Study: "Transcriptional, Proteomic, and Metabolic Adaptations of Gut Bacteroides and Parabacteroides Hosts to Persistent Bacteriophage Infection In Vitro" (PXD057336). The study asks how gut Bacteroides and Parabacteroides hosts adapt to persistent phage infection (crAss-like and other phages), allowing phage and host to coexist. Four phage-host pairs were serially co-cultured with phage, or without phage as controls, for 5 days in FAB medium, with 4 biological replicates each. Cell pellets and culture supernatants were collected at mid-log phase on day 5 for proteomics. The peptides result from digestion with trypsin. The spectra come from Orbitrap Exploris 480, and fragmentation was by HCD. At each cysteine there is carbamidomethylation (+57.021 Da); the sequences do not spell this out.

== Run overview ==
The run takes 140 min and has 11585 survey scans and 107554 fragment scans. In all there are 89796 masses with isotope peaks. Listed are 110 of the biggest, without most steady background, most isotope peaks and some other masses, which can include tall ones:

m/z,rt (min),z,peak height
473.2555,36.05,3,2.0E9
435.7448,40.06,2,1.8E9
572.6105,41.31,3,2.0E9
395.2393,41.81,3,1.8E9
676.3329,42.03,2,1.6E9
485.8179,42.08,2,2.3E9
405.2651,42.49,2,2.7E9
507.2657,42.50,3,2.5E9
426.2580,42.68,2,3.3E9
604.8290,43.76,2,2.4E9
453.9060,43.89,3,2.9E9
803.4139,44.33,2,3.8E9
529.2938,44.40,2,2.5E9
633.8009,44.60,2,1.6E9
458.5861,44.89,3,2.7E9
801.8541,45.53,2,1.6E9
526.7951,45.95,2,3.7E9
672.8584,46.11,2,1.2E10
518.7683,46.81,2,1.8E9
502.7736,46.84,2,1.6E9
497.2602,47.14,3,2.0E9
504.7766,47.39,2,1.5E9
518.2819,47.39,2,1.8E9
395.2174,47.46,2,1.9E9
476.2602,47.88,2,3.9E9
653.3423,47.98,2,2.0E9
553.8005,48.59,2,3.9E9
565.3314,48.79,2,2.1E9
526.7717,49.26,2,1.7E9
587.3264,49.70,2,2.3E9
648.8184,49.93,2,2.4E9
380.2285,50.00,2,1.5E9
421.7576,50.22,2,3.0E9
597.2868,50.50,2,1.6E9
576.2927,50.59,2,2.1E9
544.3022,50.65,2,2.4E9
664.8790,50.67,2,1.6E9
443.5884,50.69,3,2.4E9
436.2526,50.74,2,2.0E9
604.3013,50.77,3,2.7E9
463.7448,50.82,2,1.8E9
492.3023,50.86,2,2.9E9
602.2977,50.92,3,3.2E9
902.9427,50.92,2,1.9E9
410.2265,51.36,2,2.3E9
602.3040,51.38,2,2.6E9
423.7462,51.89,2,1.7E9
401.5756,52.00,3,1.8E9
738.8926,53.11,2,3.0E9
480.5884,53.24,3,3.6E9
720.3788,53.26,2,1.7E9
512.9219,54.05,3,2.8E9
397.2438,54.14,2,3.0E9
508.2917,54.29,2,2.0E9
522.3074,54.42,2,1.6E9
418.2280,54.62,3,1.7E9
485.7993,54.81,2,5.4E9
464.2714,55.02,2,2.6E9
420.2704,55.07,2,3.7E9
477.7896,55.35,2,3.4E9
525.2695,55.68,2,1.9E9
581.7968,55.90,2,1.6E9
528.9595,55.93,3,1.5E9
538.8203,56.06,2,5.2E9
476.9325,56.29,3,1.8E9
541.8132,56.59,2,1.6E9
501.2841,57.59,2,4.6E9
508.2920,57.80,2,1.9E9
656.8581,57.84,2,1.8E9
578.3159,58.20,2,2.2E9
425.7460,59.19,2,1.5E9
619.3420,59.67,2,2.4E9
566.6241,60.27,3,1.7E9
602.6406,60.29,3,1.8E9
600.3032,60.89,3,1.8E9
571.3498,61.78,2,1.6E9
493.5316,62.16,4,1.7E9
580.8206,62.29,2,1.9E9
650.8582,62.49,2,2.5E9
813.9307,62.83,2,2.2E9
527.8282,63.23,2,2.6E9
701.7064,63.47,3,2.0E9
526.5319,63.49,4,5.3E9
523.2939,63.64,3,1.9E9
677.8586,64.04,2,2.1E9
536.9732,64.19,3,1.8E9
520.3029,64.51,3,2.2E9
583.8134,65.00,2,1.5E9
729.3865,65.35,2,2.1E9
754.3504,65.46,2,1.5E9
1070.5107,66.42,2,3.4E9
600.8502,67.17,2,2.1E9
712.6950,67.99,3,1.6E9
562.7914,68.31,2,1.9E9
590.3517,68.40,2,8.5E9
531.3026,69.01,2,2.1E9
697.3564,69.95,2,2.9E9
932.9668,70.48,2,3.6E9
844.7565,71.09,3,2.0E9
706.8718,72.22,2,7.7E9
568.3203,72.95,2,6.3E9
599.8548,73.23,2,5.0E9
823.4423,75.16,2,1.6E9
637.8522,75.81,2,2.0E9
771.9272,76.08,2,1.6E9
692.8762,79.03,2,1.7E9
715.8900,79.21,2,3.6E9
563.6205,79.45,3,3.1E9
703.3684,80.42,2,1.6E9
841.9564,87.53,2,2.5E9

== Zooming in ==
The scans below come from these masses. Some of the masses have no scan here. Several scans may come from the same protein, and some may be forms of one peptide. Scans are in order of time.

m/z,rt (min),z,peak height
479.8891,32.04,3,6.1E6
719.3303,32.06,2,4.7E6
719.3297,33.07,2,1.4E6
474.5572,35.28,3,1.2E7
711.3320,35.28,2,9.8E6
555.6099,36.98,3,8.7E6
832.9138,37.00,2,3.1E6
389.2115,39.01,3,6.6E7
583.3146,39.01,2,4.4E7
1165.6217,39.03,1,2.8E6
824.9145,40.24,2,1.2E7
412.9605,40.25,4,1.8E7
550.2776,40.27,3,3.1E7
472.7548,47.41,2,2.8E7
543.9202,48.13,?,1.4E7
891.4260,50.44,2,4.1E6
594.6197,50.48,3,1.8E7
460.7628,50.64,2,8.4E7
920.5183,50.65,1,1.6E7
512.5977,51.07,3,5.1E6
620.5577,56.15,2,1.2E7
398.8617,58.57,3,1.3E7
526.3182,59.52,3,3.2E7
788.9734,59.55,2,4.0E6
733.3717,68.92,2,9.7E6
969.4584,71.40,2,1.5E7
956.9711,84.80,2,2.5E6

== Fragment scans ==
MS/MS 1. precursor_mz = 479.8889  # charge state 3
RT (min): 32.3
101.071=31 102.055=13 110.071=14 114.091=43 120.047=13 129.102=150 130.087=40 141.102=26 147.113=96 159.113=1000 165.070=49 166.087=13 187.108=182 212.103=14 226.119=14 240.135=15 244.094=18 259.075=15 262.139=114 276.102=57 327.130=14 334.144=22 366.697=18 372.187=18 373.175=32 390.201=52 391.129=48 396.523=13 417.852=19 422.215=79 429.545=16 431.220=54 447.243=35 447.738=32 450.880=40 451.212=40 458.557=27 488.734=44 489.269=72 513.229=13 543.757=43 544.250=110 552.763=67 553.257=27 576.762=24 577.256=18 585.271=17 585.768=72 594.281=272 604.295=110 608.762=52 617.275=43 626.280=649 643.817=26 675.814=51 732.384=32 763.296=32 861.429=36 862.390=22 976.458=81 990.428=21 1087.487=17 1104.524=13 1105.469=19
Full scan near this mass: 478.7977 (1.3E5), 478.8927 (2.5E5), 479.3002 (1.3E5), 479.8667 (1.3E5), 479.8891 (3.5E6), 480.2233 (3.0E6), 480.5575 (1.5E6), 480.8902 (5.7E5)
Putative peptide: SVM[Oxidation]QDEKDVQDK (confidence 0.99)
Matched peaks: 101.071 is Imm-Q, 102.055 is Imm-E, 129.102 is y1-H2O+, 130.087 is y1-NH3+, 147.113 is y1+, 159.113 is a2+, 187.108 is b2+, 244.094 is internal QD, 262.139 is y2+, 276.102 is internal M[Oxidation]Q, 334.144 is b3+, 366.697 is y6++, 372.187 is y3-H2O+, 373.175 is y3-NH3+, 390.201 is y3+, 391.129 is internal M[Oxidation]QD, 417.852 is y10+++, 422.215 is y7-H2O++, 431.220 is y7++, 450.880 is y11+++, 451.212 is y11+++ 13C, 458.557 is precursor-CH4SO+++, 488.734 is y8++, 489.269 is y4+, 513.229 is b5-CH4SO+, 543.757 is y9-H2O++, 544.250 is y9-NH3++, 552.763 is y9++, 594.281 is y10-CH4SO++, 604.295 is y5+, 617.275 is y10-H2O++, 626.280 is y10++, 643.817 is y11-CH4SO++, 675.814 is y11++, 732.384 is y6+, 861.429 is y7+, 976.458 is y8+, 1087.487 is y9-NH3+, 1104.524 is y9+

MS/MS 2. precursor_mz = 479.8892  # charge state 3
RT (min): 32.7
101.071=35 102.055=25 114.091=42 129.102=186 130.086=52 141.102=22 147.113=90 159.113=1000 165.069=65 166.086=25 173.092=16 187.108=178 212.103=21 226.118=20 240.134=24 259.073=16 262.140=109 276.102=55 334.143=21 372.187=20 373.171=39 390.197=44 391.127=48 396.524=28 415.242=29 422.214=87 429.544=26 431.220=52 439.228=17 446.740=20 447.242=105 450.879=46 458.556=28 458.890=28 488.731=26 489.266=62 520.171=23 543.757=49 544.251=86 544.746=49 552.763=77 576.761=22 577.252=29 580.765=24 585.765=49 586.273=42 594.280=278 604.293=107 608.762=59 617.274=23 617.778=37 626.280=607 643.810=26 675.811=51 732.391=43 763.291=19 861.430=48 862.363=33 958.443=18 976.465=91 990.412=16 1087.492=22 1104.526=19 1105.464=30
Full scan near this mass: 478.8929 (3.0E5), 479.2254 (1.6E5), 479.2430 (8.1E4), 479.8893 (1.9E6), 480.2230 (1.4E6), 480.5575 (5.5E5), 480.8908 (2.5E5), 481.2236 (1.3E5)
Same precursor as scan 1 and at about the same time. Recurring here: that scan's y7++, y8+, y8++, y9+, y9++, y10++, y11++ and y11+++.
Putative peptide: SVM[Oxidation]QDEKDVQDK (confidence 0.99)
Matched peaks: 101.071 is Imm-Q, 102.055 is Imm-E, 129.102 is y1-H2O+, 130.086 is y1-NH3+, 147.113 is y1+, 159.113 is a2+, 187.108 is b2+, 262.140 is y2+, 276.102 is internal M[Oxidation]Q, 334.143 is b3+, 372.187 is y3-H2O+, 373.171 is y3-NH3+, 390.197 is y3+, 391.127 is internal M[Oxidation]QD, 422.214 is y7-H2O++, 431.220 is y7++, 450.879 is y11+++, 458.556 is precursor-CH4SO+++, 458.890 is precursor-CH4SO+++ 13C, 488.731 is y8++, 489.266 is y4+, 520.171 is internal M[Oxidation]QDE, 543.757 is y9-H2O++, 544.251 is y9-NH3++, 552.763 is y9++, 594.280 is y10-CH4SO++, 604.293 is y5+, 617.274 is y10-H2O++, 626.280 is y10++, 675.811 is y11++, 732.391 is y6+, 861.430 is y7+, 958.443 is y8-H2O+, 976.465 is y8+, 1087.492 is y9-NH3+, 1104.526 is y9+

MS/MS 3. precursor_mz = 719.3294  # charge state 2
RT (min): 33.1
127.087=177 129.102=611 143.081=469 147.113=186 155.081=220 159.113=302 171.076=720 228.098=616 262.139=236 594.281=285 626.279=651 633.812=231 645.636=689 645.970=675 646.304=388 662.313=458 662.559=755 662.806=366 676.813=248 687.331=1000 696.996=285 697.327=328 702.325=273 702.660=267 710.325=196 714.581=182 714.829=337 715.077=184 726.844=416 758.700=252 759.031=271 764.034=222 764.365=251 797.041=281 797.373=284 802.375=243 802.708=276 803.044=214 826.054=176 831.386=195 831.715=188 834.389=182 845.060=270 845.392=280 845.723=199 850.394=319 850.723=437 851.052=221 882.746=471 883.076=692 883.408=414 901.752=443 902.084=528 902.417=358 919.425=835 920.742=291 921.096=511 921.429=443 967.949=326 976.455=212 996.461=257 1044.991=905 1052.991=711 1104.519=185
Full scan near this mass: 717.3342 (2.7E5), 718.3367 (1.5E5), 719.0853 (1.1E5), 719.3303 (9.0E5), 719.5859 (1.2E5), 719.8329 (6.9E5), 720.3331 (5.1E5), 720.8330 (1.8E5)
The same neutral mass as scan 1, at another charge. The peaks in common include scan 1's y1+, y2+, y8+, y9+ and y10++.
Putative peptide: SVM[Oxidation]QDEKDVQDK (confidence 0.90)
Matched peaks: 129.102 is y1-H2O+, 147.113 is y1+, 159.113 is a2+, 262.139 is y2+, 594.281 is y10-CH4SO++, 626.279 is y10++, 687.331 is precursor-CH4SO++, 710.325 is precursor-H2O++, 976.455 is y8+, 1104.519 is y9+

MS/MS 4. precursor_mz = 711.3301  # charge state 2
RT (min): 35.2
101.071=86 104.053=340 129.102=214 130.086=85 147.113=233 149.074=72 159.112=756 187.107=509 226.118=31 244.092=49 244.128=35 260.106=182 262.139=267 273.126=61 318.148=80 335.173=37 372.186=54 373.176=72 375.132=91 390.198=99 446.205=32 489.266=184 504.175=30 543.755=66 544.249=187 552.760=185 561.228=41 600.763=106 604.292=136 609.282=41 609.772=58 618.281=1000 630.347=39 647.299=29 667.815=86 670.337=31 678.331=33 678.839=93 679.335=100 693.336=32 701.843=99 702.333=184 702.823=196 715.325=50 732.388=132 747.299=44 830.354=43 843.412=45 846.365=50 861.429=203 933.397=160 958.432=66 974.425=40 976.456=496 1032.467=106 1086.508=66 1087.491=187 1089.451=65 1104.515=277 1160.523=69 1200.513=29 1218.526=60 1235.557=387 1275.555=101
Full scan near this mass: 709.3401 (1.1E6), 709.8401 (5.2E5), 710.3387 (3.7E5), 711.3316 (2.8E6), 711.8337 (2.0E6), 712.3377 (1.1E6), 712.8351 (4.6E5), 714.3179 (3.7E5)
Against scan 3, this peptide measures about 16.00 Da lighter. The peaks in common include scan 3's y1+, y2+, y8+ and y9+. Shifted by that mass, divided by the ion's charge: scan 3's y10++ to 618.281.
Putative peptide: SVMQDEKDVQDK (confidence 0.99)
Matched peaks: 101.071 is Imm-Q, 104.053 is Imm-M, 129.102 is y1-H2O+, 130.086 is y1-NH3+, 147.113 is y1+, 159.112 is a2+, 187.107 is b2+, 244.092 is internal QD, 244.128 is y2-H2O+, 260.106 is internal MQ, 262.139 is y2+, 318.148 is b3+, 372.186 is y3-H2O+, 375.132 is internal MQD, 390.198 is y3+, 446.205 is b4+, 489.266 is y4+, 504.175 is internal MQDE, 543.755 is y9-H2O++, 544.249 is y9-NH3++, 552.760 is y9++, 561.228 is b5+, 604.292 is y5+, 609.282 is y10-H2O++, 609.772 is y10-NH3++, 618.281 is y10++, 667.815 is y11++, 702.333 is precursor-H2O++, 702.823 is precursor-NH3++, 732.388 is y6+, 843.412 is y7-H2O+, 861.429 is y7+, 933.397 is b8+, 976.456 is y8+, 1032.467 is b9+, 1086.508 is y9-H2O+, 1087.491 is y9-NH3+, 1104.515 is y9+, 1160.523 is b10+, 1218.526 is y10-NH3+, 1235.557 is y10+, 1275.555 is b11+

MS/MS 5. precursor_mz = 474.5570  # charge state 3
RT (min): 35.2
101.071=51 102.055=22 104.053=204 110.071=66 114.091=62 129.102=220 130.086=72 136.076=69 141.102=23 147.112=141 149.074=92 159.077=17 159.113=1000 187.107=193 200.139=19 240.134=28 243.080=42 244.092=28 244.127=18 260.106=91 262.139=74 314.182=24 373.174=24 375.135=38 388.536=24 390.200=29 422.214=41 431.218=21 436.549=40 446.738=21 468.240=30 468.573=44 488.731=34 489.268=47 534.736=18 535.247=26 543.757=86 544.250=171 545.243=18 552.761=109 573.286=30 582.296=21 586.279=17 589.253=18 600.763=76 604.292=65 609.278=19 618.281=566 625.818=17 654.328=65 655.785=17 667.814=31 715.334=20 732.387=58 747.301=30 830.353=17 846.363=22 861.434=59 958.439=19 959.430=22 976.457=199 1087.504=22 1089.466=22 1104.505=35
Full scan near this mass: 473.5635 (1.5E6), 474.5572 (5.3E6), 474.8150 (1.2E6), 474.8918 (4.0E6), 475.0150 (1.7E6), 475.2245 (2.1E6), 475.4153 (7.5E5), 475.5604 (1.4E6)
Same neutral mass as scan 4, at another charge and at about the same time. Shared peaks include scan 4's y5+, y6+, y7+, y8+, y9+, y9++, y10++ and y11++.
Putative peptide: SVMQDEKDVQDK (confidence 0.99)
Matched peaks: 101.071 is Imm-Q, 102.055 is Imm-E, 104.053 is Imm-M, 129.102 is y1-H2O+, 130.086 is y1-NH3+, 147.112 is y1+, 159.113 is a2+, 187.107 is b2+, 244.092 is internal QD, 244.127 is y2-H2O+, 260.106 is internal MQ, 262.139 is y2+, 373.174 is y3-NH3+, 375.135 is internal MQD, 390.200 is y3+, 422.214 is y7-H2O++, 431.218 is y7++, 488.731 is y8++, 489.268 is y4+, 543.757 is y9-H2O++, 544.250 is y9-NH3++, 552.761 is y9++, 586.279 is y5-H2O+, 604.292 is y5+, 609.278 is y10-H2O++, 618.281 is y10++, 667.814 is y11++, 732.387 is y6+, 861.434 is y7+, 958.439 is y8-H2O+, 959.430 is y8-NH3+, 976.457 is y8+, 1104.505 is y9+

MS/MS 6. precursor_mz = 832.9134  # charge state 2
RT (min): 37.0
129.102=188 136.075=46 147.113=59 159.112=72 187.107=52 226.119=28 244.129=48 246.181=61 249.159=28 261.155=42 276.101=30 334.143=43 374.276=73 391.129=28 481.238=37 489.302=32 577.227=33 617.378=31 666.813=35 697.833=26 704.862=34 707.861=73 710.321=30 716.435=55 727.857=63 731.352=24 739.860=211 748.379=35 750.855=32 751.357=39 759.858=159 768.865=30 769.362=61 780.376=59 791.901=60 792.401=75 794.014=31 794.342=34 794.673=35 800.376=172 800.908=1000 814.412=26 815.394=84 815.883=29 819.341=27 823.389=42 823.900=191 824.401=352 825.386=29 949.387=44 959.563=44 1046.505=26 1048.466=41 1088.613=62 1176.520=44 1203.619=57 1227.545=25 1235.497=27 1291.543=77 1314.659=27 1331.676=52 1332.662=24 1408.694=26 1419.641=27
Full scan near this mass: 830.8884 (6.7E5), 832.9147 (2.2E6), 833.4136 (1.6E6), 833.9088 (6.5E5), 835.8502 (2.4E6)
Compared with scan 2, this peptide measures about 227.17 Da heavier. Shared peaks include that scan's b2+, b3+ and y1+. Moved by the same mass, divided by the ion's charge: scan 2's y2+ to 489.302 (y4+ here), y4+ to 716.435 (y6+ here), y8+ to 1203.619 (y10+ here), y9+ to 1331.676 (y11+ here), y10++ to 739.860 (y12++ here).
Putative peptide: SVM[Oxidation]QDEKDVQDKVK (confidence 0.99)
Matched peaks: 129.102 is y1-H2O+, 147.113 is y1+, 159.112 is a2+, 187.107 is b2+, 244.129 is internal KD, 246.181 is y2+, 276.101 is internal M[Oxidation]Q, 334.143 is b3+, 374.276 is y3+, 391.129 is internal M[Oxidation]QD, 489.302 is y4+, 577.227 is b5+, 707.861 is y12-CH4SO++, 710.321 is b12++, 716.435 is y6+, 731.352 is y12-NH3++, 739.860 is y12++, 750.855 is b13-H2O++, 751.357 is b13-H2O++ 13C, 759.858 is b13++, 800.908 is precursor-CH4SO++, 823.900 is precursor-H2O++, 824.401 is precursor-NH3++, 949.387 is b8+, 1048.466 is b9+, 1176.520 is b10+, 1203.619 is y10+, 1227.545 is b11-CH4SO+, 1291.543 is b11+, 1314.659 is y11-NH3+, 1331.676 is y11+, 1419.641 is b12+

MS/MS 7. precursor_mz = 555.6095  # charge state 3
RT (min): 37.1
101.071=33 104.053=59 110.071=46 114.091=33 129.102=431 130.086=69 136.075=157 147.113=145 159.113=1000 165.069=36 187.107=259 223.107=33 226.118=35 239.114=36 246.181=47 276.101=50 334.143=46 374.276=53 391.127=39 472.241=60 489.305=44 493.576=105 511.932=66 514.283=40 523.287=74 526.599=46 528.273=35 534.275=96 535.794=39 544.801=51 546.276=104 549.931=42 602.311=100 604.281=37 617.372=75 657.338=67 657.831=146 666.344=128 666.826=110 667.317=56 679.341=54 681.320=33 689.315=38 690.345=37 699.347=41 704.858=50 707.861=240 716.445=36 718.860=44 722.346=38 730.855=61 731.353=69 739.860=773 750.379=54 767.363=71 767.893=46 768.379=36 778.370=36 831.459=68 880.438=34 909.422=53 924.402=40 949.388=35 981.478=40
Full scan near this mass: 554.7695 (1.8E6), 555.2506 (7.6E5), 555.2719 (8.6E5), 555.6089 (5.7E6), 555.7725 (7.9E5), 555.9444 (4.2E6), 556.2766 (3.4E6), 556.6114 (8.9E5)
The same neutral mass as scan 6, in a different charge state and at about the same time. Recurring here: that scan's b2+, b3+, b8+, y1+, y2+, y3+, y4+ and y12++.
Putative peptide: SVM[Oxidation]QDEKDVQDKVK (confidence 0.99)
Matched peaks: 101.071 is Imm-Q, 104.053 is Imm-M, 129.102 is y1-H2O+, 130.086 is y1-NH3+, 147.113 is y1+, 159.113 is a2+, 187.107 is b2+, 246.181 is y2+, 276.101 is internal M[Oxidation]Q, 334.143 is b3+, 374.276 is y3+, 391.127 is internal M[Oxidation]QD, 472.241 is internal EKDV, 489.305 is y4+, 493.576 is y12+++, 526.599 is y13+++, 534.275 is precursor-CH4SO+++, 535.794 is y9-H2O++, 544.801 is y9++, 549.931 is precursor-NH3+++, 602.311 is y10++, 657.338 is y11-H2O++, 657.831 is y11-NH3++, 666.344 is y11++, 707.861 is y12-CH4SO++, 730.855 is y12-H2O++, 731.353 is y12-NH3++, 739.860 is y12++, 831.459 is y7+, 949.388 is b8+

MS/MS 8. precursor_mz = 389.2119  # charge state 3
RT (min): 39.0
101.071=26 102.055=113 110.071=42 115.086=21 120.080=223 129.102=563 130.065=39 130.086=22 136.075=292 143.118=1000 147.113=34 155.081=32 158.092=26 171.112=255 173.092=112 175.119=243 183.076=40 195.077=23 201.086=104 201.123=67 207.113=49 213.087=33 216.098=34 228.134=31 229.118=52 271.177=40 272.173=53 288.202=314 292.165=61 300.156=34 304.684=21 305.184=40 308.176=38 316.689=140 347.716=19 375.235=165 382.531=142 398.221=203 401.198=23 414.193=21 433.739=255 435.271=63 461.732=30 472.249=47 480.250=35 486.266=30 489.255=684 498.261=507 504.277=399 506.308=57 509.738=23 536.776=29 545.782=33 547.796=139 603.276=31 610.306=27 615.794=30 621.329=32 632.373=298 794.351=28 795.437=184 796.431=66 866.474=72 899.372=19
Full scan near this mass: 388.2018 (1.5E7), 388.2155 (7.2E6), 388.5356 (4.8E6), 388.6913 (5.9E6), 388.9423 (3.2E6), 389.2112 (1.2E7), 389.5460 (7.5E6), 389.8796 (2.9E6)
Putative peptide: AVEAYKESLR (confidence 0.99)
Matched peaks: 102.055 is Imm-E, 136.075 is Imm-Y, 143.118 is a2+, 158.092 is y1-NH3+, 171.112 is b2+, 173.092 is internal EA-CO, 175.119 is y1+, 183.076 is internal EA-H2O, 201.086 is internal EA, 201.123 is internal SL, 229.118 is internal VE, 271.177 is y2-NH3+, 288.202 is y2+, 292.165 is internal YK, 300.156 is b3+, 308.176 is y5-NH3++, 316.689 is y5++, 375.235 is y3+, 398.221 is y6++, 433.739 is y7++, 486.266 is y4-H2O+, 489.255 is y8-H2O++, 498.261 is y8++, 504.277 is y4+, 547.796 is y9++, 632.373 is y5+, 795.437 is y6+, 866.474 is y7+

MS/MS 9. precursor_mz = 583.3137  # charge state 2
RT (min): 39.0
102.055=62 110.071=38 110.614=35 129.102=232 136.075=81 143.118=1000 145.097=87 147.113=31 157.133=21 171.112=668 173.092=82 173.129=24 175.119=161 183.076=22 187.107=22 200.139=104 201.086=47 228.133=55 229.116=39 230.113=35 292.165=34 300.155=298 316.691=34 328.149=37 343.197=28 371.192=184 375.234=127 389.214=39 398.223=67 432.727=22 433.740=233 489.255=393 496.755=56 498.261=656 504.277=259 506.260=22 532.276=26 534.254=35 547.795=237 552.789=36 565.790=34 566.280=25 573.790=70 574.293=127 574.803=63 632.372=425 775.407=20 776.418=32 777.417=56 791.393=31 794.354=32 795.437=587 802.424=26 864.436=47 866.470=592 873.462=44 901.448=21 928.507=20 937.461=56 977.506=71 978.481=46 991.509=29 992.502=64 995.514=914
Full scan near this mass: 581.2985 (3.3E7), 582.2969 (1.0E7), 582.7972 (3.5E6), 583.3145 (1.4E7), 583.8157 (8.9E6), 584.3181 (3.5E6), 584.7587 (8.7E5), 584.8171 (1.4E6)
Same neutral mass as scan 8, at another charge and at about the same time. Shared peaks include that scan's y5+, y5++, y6+, y6++, y7+, y7++, y8++ and y9++.
Putative peptide: AVEAYKESLR (confidence 0.99)
Matched peaks: 102.055 is Imm-E, 136.075 is Imm-Y, 143.118 is a2+, 171.112 is b2+, 173.092 is internal EA-CO, 175.119 is y1+, 183.076 is internal EA-H2O, 201.086 is internal EA, 229.116 is internal VE, 292.165 is internal YK, 300.155 is b3+, 316.691 is y5++, 343.197 is a4+, 371.192 is b4+, 375.234 is y3+, 389.214 is y6-H2O++, 398.223 is y6++, 433.740 is y7++, 489.255 is y8-H2O++, 498.261 is y8++, 504.277 is y4+, 506.260 is a5+, 534.254 is b5+, 547.795 is y9++, 574.803 is precursor-NH3++, 632.372 is y5+, 791.393 is b7+, 795.437 is y6+, 866.470 is y7+, 977.506 is y8-H2O+, 978.481 is y8-NH3+, 991.509 is b9+, 995.514 is y8+

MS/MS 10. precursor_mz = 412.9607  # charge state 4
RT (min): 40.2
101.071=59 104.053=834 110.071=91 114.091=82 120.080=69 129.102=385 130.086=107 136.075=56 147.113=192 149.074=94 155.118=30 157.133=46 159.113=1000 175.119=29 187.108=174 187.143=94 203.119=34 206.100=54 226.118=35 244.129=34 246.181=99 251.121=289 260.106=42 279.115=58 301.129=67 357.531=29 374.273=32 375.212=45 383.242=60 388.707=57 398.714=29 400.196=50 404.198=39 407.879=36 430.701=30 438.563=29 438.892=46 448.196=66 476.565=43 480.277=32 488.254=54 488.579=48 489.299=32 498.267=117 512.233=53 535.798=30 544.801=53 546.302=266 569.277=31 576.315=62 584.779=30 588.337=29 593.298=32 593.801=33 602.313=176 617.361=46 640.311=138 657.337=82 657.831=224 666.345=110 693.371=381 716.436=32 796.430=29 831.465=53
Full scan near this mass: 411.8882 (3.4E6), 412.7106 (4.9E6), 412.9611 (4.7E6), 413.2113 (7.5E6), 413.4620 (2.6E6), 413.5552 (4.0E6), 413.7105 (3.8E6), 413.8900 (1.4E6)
Compared with scan 7, the neutral mass is about 15.99 Da lighter. Recurring here: that scan's y1+, y2+, y3+, y4+, y7+, y9++, y10++ and y11++.
Putative peptide: SVMQDEKDVQDKVK (confidence 0.99)
Matched peaks: 101.071 is Imm-Q, 104.053 is Imm-M, 129.102 is y1-H2O+, 130.086 is y1-NH3+, 147.113 is y1+, 159.113 is a2+, 187.108 is b2+, 244.129 is internal KD, 246.181 is y2+, 260.106 is internal MQ, 374.273 is y3+, 480.277 is y8++, 489.299 is y4+, 535.798 is y9-H2O++, 544.801 is y9++, 593.801 is y10-NH3++, 602.313 is y10++, 617.361 is y5+, 657.337 is y11-H2O++, 657.831 is y11-NH3++, 666.345 is y11++, 716.436 is y6+, 831.465 is y7+

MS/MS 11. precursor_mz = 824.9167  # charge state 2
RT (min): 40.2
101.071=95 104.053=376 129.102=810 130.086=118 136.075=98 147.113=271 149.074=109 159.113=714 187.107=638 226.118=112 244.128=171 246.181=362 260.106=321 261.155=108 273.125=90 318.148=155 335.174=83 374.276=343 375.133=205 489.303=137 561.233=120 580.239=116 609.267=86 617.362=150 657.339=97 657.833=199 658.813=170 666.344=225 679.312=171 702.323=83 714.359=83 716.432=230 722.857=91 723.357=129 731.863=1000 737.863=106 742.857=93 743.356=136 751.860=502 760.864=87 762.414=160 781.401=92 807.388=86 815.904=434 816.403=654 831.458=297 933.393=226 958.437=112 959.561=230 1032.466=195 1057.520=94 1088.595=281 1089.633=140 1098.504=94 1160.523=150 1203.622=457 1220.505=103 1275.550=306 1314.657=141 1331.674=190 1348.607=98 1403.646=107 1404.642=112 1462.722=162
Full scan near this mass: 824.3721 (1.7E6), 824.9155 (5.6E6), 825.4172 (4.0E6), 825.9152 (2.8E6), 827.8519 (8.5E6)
Same neutral mass as scan 10, in a different charge state and at about the same time. Shared peaks include scan 10's y1+, y2+, y3+, y4+, y5+, y6+, y7+ and y11++.
Putative peptide: SVMQDEKDVQDKVK (confidence 0.99)
Matched peaks: 101.071 is Imm-Q, 104.053 is Imm-M, 129.102 is y1-H2O+, 130.086 is y1-NH3+, 147.113 is y1+, 159.113 is a2+, 187.107 is b2+, 244.128 is internal KD, 246.181 is y2+, 260.106 is internal MQ, 318.148 is b3+, 374.276 is y3+, 375.133 is internal MQD, 489.303 is y4+, 561.233 is b5+, 617.362 is y5+, 657.339 is y11-H2O++, 657.833 is y11-NH3++, 666.344 is y11++, 702.323 is b12++, 716.432 is y6+, 722.857 is y12-H2O++, 723.357 is y12-H2O++ 13C, 731.863 is y12++, 742.857 is b13-H2O++, 743.356 is b13-H2O++ 13C, 751.860 is b13++, 781.401 is y13++, 815.904 is precursor-H2O++, 816.403 is precursor-NH3++, 831.458 is y7+, 933.393 is b8+, 1032.466 is b9+, 1088.595 is y9+, 1160.523 is b10+, 1203.622 is y10+, 1275.550 is b11+, 1314.657 is y11-NH3+, 1331.674 is y11+, 1403.646 is b12+, 1404.642 is b12+ 13C, 1462.722 is y12+

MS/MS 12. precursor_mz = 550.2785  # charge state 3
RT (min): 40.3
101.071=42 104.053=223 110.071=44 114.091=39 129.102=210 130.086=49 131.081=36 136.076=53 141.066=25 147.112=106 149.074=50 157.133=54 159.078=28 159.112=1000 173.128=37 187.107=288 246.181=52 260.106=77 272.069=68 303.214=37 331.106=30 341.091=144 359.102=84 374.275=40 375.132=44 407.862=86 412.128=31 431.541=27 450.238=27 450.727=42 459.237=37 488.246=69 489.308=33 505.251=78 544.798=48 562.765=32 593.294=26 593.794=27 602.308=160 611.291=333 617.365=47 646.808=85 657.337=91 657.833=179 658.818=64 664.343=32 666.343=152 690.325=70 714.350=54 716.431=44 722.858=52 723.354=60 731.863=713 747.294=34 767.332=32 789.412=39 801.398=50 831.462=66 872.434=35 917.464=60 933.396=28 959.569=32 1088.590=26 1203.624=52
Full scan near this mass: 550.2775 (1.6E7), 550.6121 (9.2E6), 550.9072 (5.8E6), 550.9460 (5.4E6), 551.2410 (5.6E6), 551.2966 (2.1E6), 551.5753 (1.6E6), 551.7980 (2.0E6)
Same neutral mass as scan 10, in a different charge state and at about the same time. Shared peaks include scan 10's y3+, y4+, y5+, y6+, y7+, y9++, y10++ and y11++.
Putative peptide: SVMQDEKDVQDKVK (confidence 0.99)
Matched peaks: 101.071 is Imm-Q, 104.053 is Imm-M, 129.102 is y1-H2O+, 130.086 is y1-NH3+, 147.112 is y1+, 159.112 is a2+, 187.107 is b2+, 246.181 is y2+, 260.106 is internal MQ, 374.275 is y3+, 375.132 is internal MQD, 488.246 is y12+++, 489.308 is y4+, 544.798 is y9++, 593.794 is y10-NH3++, 602.308 is y10++, 617.365 is y5+, 657.337 is y11-H2O++, 657.833 is y11-NH3++, 666.343 is y11++, 716.431 is y6+, 722.858 is y12-H2O++, 723.354 is y12-NH3++, 731.863 is y12++, 831.462 is y7+, 933.396 is b8+, 1088.590 is y9+, 1203.624 is y10+

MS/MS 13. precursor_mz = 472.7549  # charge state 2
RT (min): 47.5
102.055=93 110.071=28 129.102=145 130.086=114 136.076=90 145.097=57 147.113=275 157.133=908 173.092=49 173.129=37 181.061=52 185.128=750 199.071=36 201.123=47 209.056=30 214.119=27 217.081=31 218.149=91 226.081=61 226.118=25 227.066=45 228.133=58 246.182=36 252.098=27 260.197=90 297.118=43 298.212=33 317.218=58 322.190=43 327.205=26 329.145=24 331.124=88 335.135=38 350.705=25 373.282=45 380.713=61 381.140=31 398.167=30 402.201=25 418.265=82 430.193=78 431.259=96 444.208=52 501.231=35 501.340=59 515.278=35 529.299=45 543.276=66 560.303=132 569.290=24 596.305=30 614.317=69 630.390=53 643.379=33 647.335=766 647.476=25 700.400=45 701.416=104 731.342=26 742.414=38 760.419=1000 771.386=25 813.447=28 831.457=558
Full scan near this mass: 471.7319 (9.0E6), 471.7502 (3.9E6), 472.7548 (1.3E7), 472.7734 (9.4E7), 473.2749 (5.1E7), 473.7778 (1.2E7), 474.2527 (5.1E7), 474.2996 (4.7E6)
Putative peptide: ENAEQLLK (confidence 0.90)
Matched peaks: 102.055 is a1+, 129.102 is y1-H2O+, 130.086 is y1-NH3+, 147.113 is y1+, 226.081 is b2-H2O+, 227.066 is b2-NH3+, 260.197 is y2+, 297.118 is b3-H2O+, 373.282 is y3+, 501.340 is y4+, 630.390 is y5+, 701.416 is y6+
Probably co-isolated: LALSENVAK [z=2] - 185.128 is b2+, 218.149 is y2+, 298.212 is b3+, 317.218 is y3+, 431.259 is y4+, 560.303 is y5+, 647.335 is y6+, 760.419 is y7+, 831.457 is y8+

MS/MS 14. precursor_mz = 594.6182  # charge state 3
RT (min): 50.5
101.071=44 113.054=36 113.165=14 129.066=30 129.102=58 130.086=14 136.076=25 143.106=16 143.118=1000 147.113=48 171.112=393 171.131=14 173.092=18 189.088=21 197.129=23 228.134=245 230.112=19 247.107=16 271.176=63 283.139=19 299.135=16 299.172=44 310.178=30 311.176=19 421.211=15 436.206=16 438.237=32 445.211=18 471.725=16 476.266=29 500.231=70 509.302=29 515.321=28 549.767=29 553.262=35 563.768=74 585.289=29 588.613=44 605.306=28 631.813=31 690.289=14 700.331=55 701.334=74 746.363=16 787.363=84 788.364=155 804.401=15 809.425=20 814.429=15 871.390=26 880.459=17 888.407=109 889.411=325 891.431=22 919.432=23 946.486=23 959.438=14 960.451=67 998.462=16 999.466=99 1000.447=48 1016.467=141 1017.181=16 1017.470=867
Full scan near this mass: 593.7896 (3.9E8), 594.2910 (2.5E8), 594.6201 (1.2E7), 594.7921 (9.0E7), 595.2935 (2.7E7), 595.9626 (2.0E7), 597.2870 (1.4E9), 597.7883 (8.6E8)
Putative peptide: QYDLSQKDAQEAMVR (confidence 0.90)
Matched peaks: 101.071 is a1+, 136.076 is Imm-Y, 476.266 is y4+, 588.613 is precursor-H2O+++, 605.306 is y5+, 631.813 is y11++, 804.401 is y7+, 891.431 is precursor++, 919.432 is y8+, 960.451 is b8-H2O+
Probably co-isolated: AVGATSFDQYK [z=2] - 147.113 is y1+, 171.112 is b2+, 228.134 is b3+, 299.172 is b4+, 310.178 is y2+, 438.237 is y3+, 553.262 is y4+, 700.331 is y5+, 787.363 is y6+, 888.407 is y7+, 1016.467 is y9+

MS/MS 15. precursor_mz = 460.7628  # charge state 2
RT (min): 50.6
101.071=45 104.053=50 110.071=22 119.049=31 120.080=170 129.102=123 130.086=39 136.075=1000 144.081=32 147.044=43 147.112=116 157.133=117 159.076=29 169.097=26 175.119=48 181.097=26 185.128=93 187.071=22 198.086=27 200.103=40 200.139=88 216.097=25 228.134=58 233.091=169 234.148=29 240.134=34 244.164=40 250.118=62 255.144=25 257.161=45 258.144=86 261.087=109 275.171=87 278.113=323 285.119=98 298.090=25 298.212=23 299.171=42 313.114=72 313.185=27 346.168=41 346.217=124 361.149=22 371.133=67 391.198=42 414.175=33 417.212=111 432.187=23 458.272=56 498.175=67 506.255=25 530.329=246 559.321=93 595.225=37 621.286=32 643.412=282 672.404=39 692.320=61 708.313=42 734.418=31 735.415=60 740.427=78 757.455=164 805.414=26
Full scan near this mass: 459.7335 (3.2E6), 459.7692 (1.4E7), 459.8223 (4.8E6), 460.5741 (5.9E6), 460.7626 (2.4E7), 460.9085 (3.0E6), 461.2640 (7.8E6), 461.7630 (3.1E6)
Putative peptide: YNLALAQK (confidence 0.95)
Matched peaks: 101.071 is Imm-Q, 129.102 is y1-H2O+, 130.086 is y1-NH3+, 136.075 is Imm-Y, 147.112 is y1+, 157.133 is internal LA-CO, 185.128 is internal LA, 200.103 is internal AQ, 200.139 is internal NL-CO, 228.134 is internal NL, 250.118 is a2+, 257.161 is y2-H2O+, 258.144 is y2-NH3+, 261.087 is b2-NH3+, 275.171 is y2+, 278.113 is b2+, 298.212 is internal LAL, 299.171 is internal NLA, 313.185 is internal LAQ, 391.198 is b3+, 530.329 is y5+, 643.412 is y6+, 740.427 is y7-NH3+, 757.455 is y7+
Probably co-isolated: CHAEPILTSVPR [z=3] - 175.119 is y1+, 458.272 is y4+, 498.175 is b4+, 559.321 is y5+, 595.225 is b5+, 672.404 is y6+, 708.313 is b6+

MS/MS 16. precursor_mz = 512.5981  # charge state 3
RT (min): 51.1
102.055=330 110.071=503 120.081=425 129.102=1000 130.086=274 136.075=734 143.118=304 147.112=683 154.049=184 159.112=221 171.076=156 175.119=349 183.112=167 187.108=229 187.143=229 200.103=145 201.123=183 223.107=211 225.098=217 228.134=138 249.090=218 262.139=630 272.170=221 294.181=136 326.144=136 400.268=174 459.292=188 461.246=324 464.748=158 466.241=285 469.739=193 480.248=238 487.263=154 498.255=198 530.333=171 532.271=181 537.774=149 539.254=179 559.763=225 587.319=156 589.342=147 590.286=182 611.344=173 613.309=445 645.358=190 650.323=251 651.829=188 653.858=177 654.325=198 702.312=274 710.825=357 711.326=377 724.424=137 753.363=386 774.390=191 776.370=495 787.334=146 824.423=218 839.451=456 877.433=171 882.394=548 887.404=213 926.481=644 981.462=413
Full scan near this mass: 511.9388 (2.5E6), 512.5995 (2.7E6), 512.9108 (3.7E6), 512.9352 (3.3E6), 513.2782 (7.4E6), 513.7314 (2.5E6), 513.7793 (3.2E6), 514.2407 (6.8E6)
Putative peptide: DNETRYNLALAQK (confidence 0.90)
Matched peaks: 102.055 is Imm-E, 129.102 is y1-H2O+, 130.086 is y1-NH3+, 136.075 is Imm-Y, 147.112 is y1+, 459.292 is y4+, 530.333 is y5+, 539.254 is b9++, 589.342 is y10++, 645.358 is y11-NH3++, 653.858 is y11++
Probably co-isolated: VSDIITYSK [z=2] - 187.108 is b2+, 498.255 is y4+, 611.344 is y5+, 724.424 is y6+, 839.451 is y7+, 926.481 is y8+

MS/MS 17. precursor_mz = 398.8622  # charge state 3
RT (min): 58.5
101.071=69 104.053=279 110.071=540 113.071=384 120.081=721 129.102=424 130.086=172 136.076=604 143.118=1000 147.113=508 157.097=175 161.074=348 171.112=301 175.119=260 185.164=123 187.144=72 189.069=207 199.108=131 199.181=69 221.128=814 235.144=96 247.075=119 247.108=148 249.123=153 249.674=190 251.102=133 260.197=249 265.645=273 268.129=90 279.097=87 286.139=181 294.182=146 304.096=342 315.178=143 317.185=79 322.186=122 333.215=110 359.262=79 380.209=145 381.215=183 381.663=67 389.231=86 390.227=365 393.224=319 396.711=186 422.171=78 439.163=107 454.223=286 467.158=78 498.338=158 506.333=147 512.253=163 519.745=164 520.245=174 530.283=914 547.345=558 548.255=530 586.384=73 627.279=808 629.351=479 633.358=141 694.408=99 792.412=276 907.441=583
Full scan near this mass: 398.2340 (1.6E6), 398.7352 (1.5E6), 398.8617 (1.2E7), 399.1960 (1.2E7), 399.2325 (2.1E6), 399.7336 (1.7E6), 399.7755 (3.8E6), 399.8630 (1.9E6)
Putative peptide: VGMDYVHAFR (confidence 0.99)
Matched peaks: 104.053 is Imm-M, 110.071 is Imm-H, 120.081 is Imm-F, 129.102 is a2+, 136.076 is Imm-Y, 157.097 is b2+, 161.074 is internal GM-CO, 175.119 is y1+, 189.069 is internal GM, 247.075 is internal MD, 251.102 is internal DY-CO, 265.645 is y4++, 279.097 is internal DY, 304.096 is internal GMD, 315.178 is y5++, 322.186 is y2+, 393.224 is y3+, 396.711 is y6++, 454.223 is y7++, 467.158 is internal GMDY, 519.745 is y8++, 520.245 is y8++ 13C, 530.283 is y4+, 548.255 is y9++, 629.351 is y5+, 792.412 is y6+, 907.441 is y7+

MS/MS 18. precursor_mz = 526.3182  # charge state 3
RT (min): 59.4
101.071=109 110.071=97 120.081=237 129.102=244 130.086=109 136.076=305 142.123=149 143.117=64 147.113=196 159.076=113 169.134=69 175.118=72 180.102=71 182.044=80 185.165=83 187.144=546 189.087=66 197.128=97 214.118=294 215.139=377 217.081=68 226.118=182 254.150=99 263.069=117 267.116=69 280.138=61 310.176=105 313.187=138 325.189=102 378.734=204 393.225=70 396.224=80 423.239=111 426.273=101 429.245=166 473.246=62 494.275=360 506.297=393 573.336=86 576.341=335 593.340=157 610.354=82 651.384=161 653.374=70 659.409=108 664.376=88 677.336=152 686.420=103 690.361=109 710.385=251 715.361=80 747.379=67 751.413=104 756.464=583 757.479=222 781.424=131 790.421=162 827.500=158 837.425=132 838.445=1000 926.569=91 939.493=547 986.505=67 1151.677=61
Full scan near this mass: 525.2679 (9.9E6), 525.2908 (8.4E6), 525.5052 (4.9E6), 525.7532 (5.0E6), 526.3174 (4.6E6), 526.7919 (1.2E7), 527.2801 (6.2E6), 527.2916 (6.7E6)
Putative peptide: VNVLPQVAPPTVSKK (confidence 0.99)
Matched peaks: 101.071 is Imm-Q, 129.102 is y1-H2O+, 130.086 is y1-NH3+, 147.113 is y1+, 214.118 is b2+, 313.187 is b3+, 325.189 is internal PQV, 378.734 is y7++, 396.224 is internal PQVA, 426.273 is b4+, 506.297 is b5-NH3+, 576.341 is y11++, 610.354 is internal PPTVSK, 651.384 is b6+, 659.409 is y6+, 756.464 is y7+, 827.500 is y8+, 926.569 is y9+, 1151.677 is y11+
Probably co-isolated: ITGAGFPVYK [z=2] - 215.139 is b2+, 310.176 is y2+, 710.385 is y6+, 781.424 is y7+, 838.445 is y8+, 939.493 is y9+

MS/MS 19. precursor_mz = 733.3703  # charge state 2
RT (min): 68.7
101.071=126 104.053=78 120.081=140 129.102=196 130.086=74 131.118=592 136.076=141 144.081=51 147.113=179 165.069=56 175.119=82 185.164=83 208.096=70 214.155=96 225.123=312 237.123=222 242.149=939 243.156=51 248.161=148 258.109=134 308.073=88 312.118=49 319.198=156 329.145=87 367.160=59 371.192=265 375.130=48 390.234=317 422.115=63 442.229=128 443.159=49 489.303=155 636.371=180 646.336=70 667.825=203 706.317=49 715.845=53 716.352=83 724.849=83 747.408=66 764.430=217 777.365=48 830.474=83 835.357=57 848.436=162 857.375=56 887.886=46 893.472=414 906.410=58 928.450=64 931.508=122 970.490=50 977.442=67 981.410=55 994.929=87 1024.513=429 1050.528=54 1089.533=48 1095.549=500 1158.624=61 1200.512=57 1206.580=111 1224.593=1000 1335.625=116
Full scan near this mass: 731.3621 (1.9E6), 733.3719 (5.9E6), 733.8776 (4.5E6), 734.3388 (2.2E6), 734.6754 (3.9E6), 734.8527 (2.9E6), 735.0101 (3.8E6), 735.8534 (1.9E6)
Putative peptide: LQEAMEQFVAATK (confidence 0.99)
Matched peaks: 101.071 is Imm-Q, 104.053 is Imm-M, 120.081 is Imm-F, 129.102 is y1-H2O+, 130.086 is y1-NH3+, 147.113 is y1+, 214.155 is a2+, 225.123 is b2-NH3+, 242.149 is b2+, 248.161 is y2+, 258.109 is internal QE, 319.198 is y3+, 329.145 is internal QEA, 371.192 is b3+, 390.234 is y4+, 442.229 is b4+, 489.303 is y5+, 636.371 is y6+, 667.825 is y12-H2O++, 747.408 is y7-NH3+, 764.430 is y7+, 893.472 is y8+, 977.442 is b8+, 1024.513 is y9+, 1095.549 is y10+, 1206.580 is y11-H2O+, 1224.593 is y11+, 1335.625 is y12-NH3+

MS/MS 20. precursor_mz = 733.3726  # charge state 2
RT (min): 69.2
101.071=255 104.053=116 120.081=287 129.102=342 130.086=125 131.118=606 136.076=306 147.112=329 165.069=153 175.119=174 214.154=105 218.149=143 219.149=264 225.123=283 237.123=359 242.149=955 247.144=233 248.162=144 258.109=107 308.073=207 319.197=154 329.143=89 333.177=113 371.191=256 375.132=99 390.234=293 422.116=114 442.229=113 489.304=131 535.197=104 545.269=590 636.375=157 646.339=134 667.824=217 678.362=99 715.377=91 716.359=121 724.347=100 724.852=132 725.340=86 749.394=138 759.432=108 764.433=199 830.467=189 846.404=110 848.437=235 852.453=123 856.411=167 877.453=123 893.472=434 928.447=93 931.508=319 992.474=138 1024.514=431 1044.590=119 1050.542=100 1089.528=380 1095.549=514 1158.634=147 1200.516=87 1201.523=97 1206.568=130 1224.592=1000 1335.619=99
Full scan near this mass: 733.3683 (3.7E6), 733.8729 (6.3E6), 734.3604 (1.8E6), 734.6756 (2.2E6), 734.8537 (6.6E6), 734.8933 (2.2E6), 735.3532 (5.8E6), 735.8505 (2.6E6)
Same precursor as scan 19 and at about the same time. Recurring here: scan 19's y4+, y5+, y6+, y7+, y8+, y9+, y10+ and y11+.
Putative peptide: LQEAMEQFVAATK (confidence 0.99)
Matched peaks: 101.071 is Imm-Q, 104.053 is Imm-M, 120.081 is Imm-F, 129.102 is y1-H2O+, 130.086 is y1-NH3+, 147.112 is y1+, 214.154 is a2+, 219.149 is internal FV-CO, 225.123 is b2-NH3+, 242.149 is b2+, 247.144 is internal FV, 248.162 is y2+, 258.109 is internal QE, 319.197 is y3+, 329.143 is internal QEA, 371.191 is b3+, 390.234 is y4+, 442.229 is b4+, 489.304 is y5+, 636.375 is y6+, 667.824 is y12-H2O++, 724.852 is precursor-NH3++, 764.433 is y7+, 893.472 is y8+, 1024.514 is y9+, 1095.549 is y10+, 1224.592 is y11+, 1335.619 is y12-NH3+

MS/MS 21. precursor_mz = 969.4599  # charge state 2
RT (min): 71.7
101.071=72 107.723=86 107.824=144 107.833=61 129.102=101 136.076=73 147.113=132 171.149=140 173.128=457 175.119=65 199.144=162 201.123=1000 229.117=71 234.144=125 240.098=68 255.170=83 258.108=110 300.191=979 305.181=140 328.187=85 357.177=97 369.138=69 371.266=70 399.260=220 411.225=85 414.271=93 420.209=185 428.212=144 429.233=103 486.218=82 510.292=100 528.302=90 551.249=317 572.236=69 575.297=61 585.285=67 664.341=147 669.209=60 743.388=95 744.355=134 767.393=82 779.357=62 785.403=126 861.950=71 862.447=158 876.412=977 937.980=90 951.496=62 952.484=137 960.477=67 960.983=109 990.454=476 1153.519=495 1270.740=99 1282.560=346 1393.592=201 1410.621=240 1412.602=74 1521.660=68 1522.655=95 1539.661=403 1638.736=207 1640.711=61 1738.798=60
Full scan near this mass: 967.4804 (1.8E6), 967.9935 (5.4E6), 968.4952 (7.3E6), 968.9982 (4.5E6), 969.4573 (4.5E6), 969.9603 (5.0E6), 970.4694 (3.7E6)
Putative peptide: TVVVEQEYNPDIMDASK (confidence 0.99)
Matched peaks: 101.071 is Imm-Q, 129.102 is y1-H2O+, 136.076 is Imm-Y, 147.113 is y1+, 171.149 is internal VV-CO, 173.128 is a2+, 199.144 is internal VV, 201.123 is b2+, 229.117 is internal VE, 234.144 is y2+, 240.098 is internal EQ-H2O, 258.108 is internal EQ, 300.191 is b3+, 305.181 is y3+, 328.187 is internal VVE, 357.177 is internal VEQ, 371.266 is a4+, 399.260 is b4+, 420.209 is y4+, 486.218 is internal VEQE, 510.292 is b5-H2O+, 528.302 is b5+, 551.249 is y5+, 572.236 is internal PDIMD, 767.393 is b7-H2O+, 779.357 is y7+, 785.403 is b7+, 876.412 is y8+, 990.454 is y9+, 1153.519 is y10+, 1282.560 is y11+, 1393.592 is y12-NH3+, 1410.621 is y12+, 1521.660 is y13-H2O+, 1522.655 is y13-H2O+ 13C, 1539.661 is y13+, 1638.736 is y14+

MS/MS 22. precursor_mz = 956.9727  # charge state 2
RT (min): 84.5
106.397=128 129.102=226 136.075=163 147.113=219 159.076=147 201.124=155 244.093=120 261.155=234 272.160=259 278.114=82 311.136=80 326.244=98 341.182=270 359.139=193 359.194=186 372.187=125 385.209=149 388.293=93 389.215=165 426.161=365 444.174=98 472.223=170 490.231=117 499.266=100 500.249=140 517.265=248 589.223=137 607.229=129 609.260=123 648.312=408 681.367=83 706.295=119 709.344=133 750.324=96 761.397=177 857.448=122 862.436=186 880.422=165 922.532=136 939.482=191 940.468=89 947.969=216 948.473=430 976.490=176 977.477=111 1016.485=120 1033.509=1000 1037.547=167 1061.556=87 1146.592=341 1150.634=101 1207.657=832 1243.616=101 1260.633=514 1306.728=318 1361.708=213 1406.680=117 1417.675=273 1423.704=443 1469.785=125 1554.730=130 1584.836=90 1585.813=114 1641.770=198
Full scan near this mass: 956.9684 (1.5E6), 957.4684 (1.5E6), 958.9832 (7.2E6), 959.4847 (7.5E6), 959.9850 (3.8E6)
Putative peptide: SAISMYNLGNTLMQQNK (confidence 0.90)
Matched peaks: 129.102 is y1-H2O+, 136.075 is Imm-Y, 147.113 is y1+, 159.076 is b2+, 201.124 is internal IS, 261.155 is y2+, 272.160 is b3+, 278.114 is internal YN, 341.182 is b4-H2O+, 359.194 is b4+, 372.187 is y3-NH3+, 389.215 is y3+, 472.223 is b5-H2O+, 490.231 is b5+, 500.249 is y4-NH3+, 648.312 is y5+, 761.397 is y6+, 862.436 is y7+, 880.422 is b8+, 947.969 is precursor-H2O++, 948.473 is precursor-H2O++ 13C, 976.490 is y8+, 1016.485 is y9-NH3+, 1033.509 is y9+, 1146.592 is y10+, 1243.616 is y11-NH3+, 1260.633 is y11+, 1406.680 is y12-NH3+, 1423.704 is y12+, 1554.730 is y13+, 1641.770 is y14+

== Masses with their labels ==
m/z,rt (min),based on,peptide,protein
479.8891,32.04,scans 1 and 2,SVM[Oxidation]QDEKDVQDK,Aerotolerance regulator BatC (A0A4Q5HD91)
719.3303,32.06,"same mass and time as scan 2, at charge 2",SVM[Oxidation]QDEKDVQDK,Aerotolerance regulator BatC (A0A4Q5HD91)
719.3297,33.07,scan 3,SVM[Oxidation]QDEKDVQDK,Aerotolerance regulator BatC (A0A4Q5HD91)
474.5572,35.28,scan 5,SVMQDEKDVQDK,Aerotolerance regulator BatC (A0A4Q5HD91)
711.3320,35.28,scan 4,SVMQDEKDVQDK,Aerotolerance regulator BatC (A0A4Q5HD91)
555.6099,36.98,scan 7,SVM[Oxidation]QDEKDVQDKVK,Aerotolerance regulator BatC (A0A4Q5HD91)
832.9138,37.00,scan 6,SVM[Oxidation]QDEKDVQDKVK,Aerotolerance regulator BatC (A0A4Q5HD91)
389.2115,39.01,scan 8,AVEAYKESLR,Aerotolerance regulator BatC (A0A4Q5HD91)
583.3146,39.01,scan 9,AVEAYKESLR,Aerotolerance regulator BatC (A0A4Q5HD91)
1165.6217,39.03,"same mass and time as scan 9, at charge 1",AVEAYKESLR,Aerotolerance regulator BatC (A0A4Q5HD91)
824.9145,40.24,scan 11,SVMQDEKDVQDKVK,Aerotolerance regulator BatC (A0A4Q5HD91)
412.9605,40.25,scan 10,SVMQDEKDVQDKVK,Aerotolerance regulator BatC (A0A4Q5HD91)
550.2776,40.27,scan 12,SVMQDEKDVQDKVK,Aerotolerance regulator BatC (A0A4Q5HD91)
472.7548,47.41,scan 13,ENAEQLLK,Aerotolerance regulator BatC (A0A4Q5HD91)
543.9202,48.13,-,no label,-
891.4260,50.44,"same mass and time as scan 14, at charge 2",QYDLSQKDAQEAMVR,Vitamin B12 transporter BtuB (A0A6N2UXU8)
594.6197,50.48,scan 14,QYDLSQKDAQEAMVR,Vitamin B12 transporter BtuB (A0A6N2UXU8)
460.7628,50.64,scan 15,YNLALAQK,Aerotolerance regulator BatC (A0A4Q5HD91)
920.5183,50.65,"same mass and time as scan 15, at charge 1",YNLALAQK,Aerotolerance regulator BatC (A0A4Q5HD91)
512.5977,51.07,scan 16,DNETRYNLALAQK,Aerotolerance regulator BatC (A0A4Q5HD91)
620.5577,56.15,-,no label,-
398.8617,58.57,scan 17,VGMDYVHAFR,Vitamin B12 transporter BtuB (A0A6N2UXU8)
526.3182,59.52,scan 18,VNVLPQVAPPTVSKK,Vitamin B12 transporter BtuB (A0A6N2UXU8)
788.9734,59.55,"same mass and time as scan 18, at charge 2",VNVLPQVAPPTVSKK,Vitamin B12 transporter BtuB (A0A6N2UXU8)
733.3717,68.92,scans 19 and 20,LQEAMEQFVAATK,Aerotolerance regulator BatC (A0A4Q5HD91)
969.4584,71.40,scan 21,TVVVEQEYNPDIMDASK,Vitamin B12 transporter BtuB (A0A6N2UXU8)
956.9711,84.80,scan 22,SAISMYNLGNTLMQQNK,Aerotolerance regulator BatC (A0A4Q5HD91)

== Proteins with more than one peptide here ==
- Scans 1, 2, 3, 4, 5, 6, 7, 8, 9, 10, 11, 12, 13, 15, 16, 19, 20 and 22: 8 peptides of Aerotolerance regulator BatC (EAJ06_12345, A0A4Q5HD91, Bacteroides intestinalis). These scans cover residues 59-88, 116-125, 130-142 and 203-224 of its 238 residues.
- Scans 14, 17, 18 and 21: 4 peptides of Vitamin B12 transporter BtuB (btuB_5, A0A6N2UXU8, Bacteroides intestinalis). These scans cover residues 34-65, 158-167 and 227-241 of its 551 residues.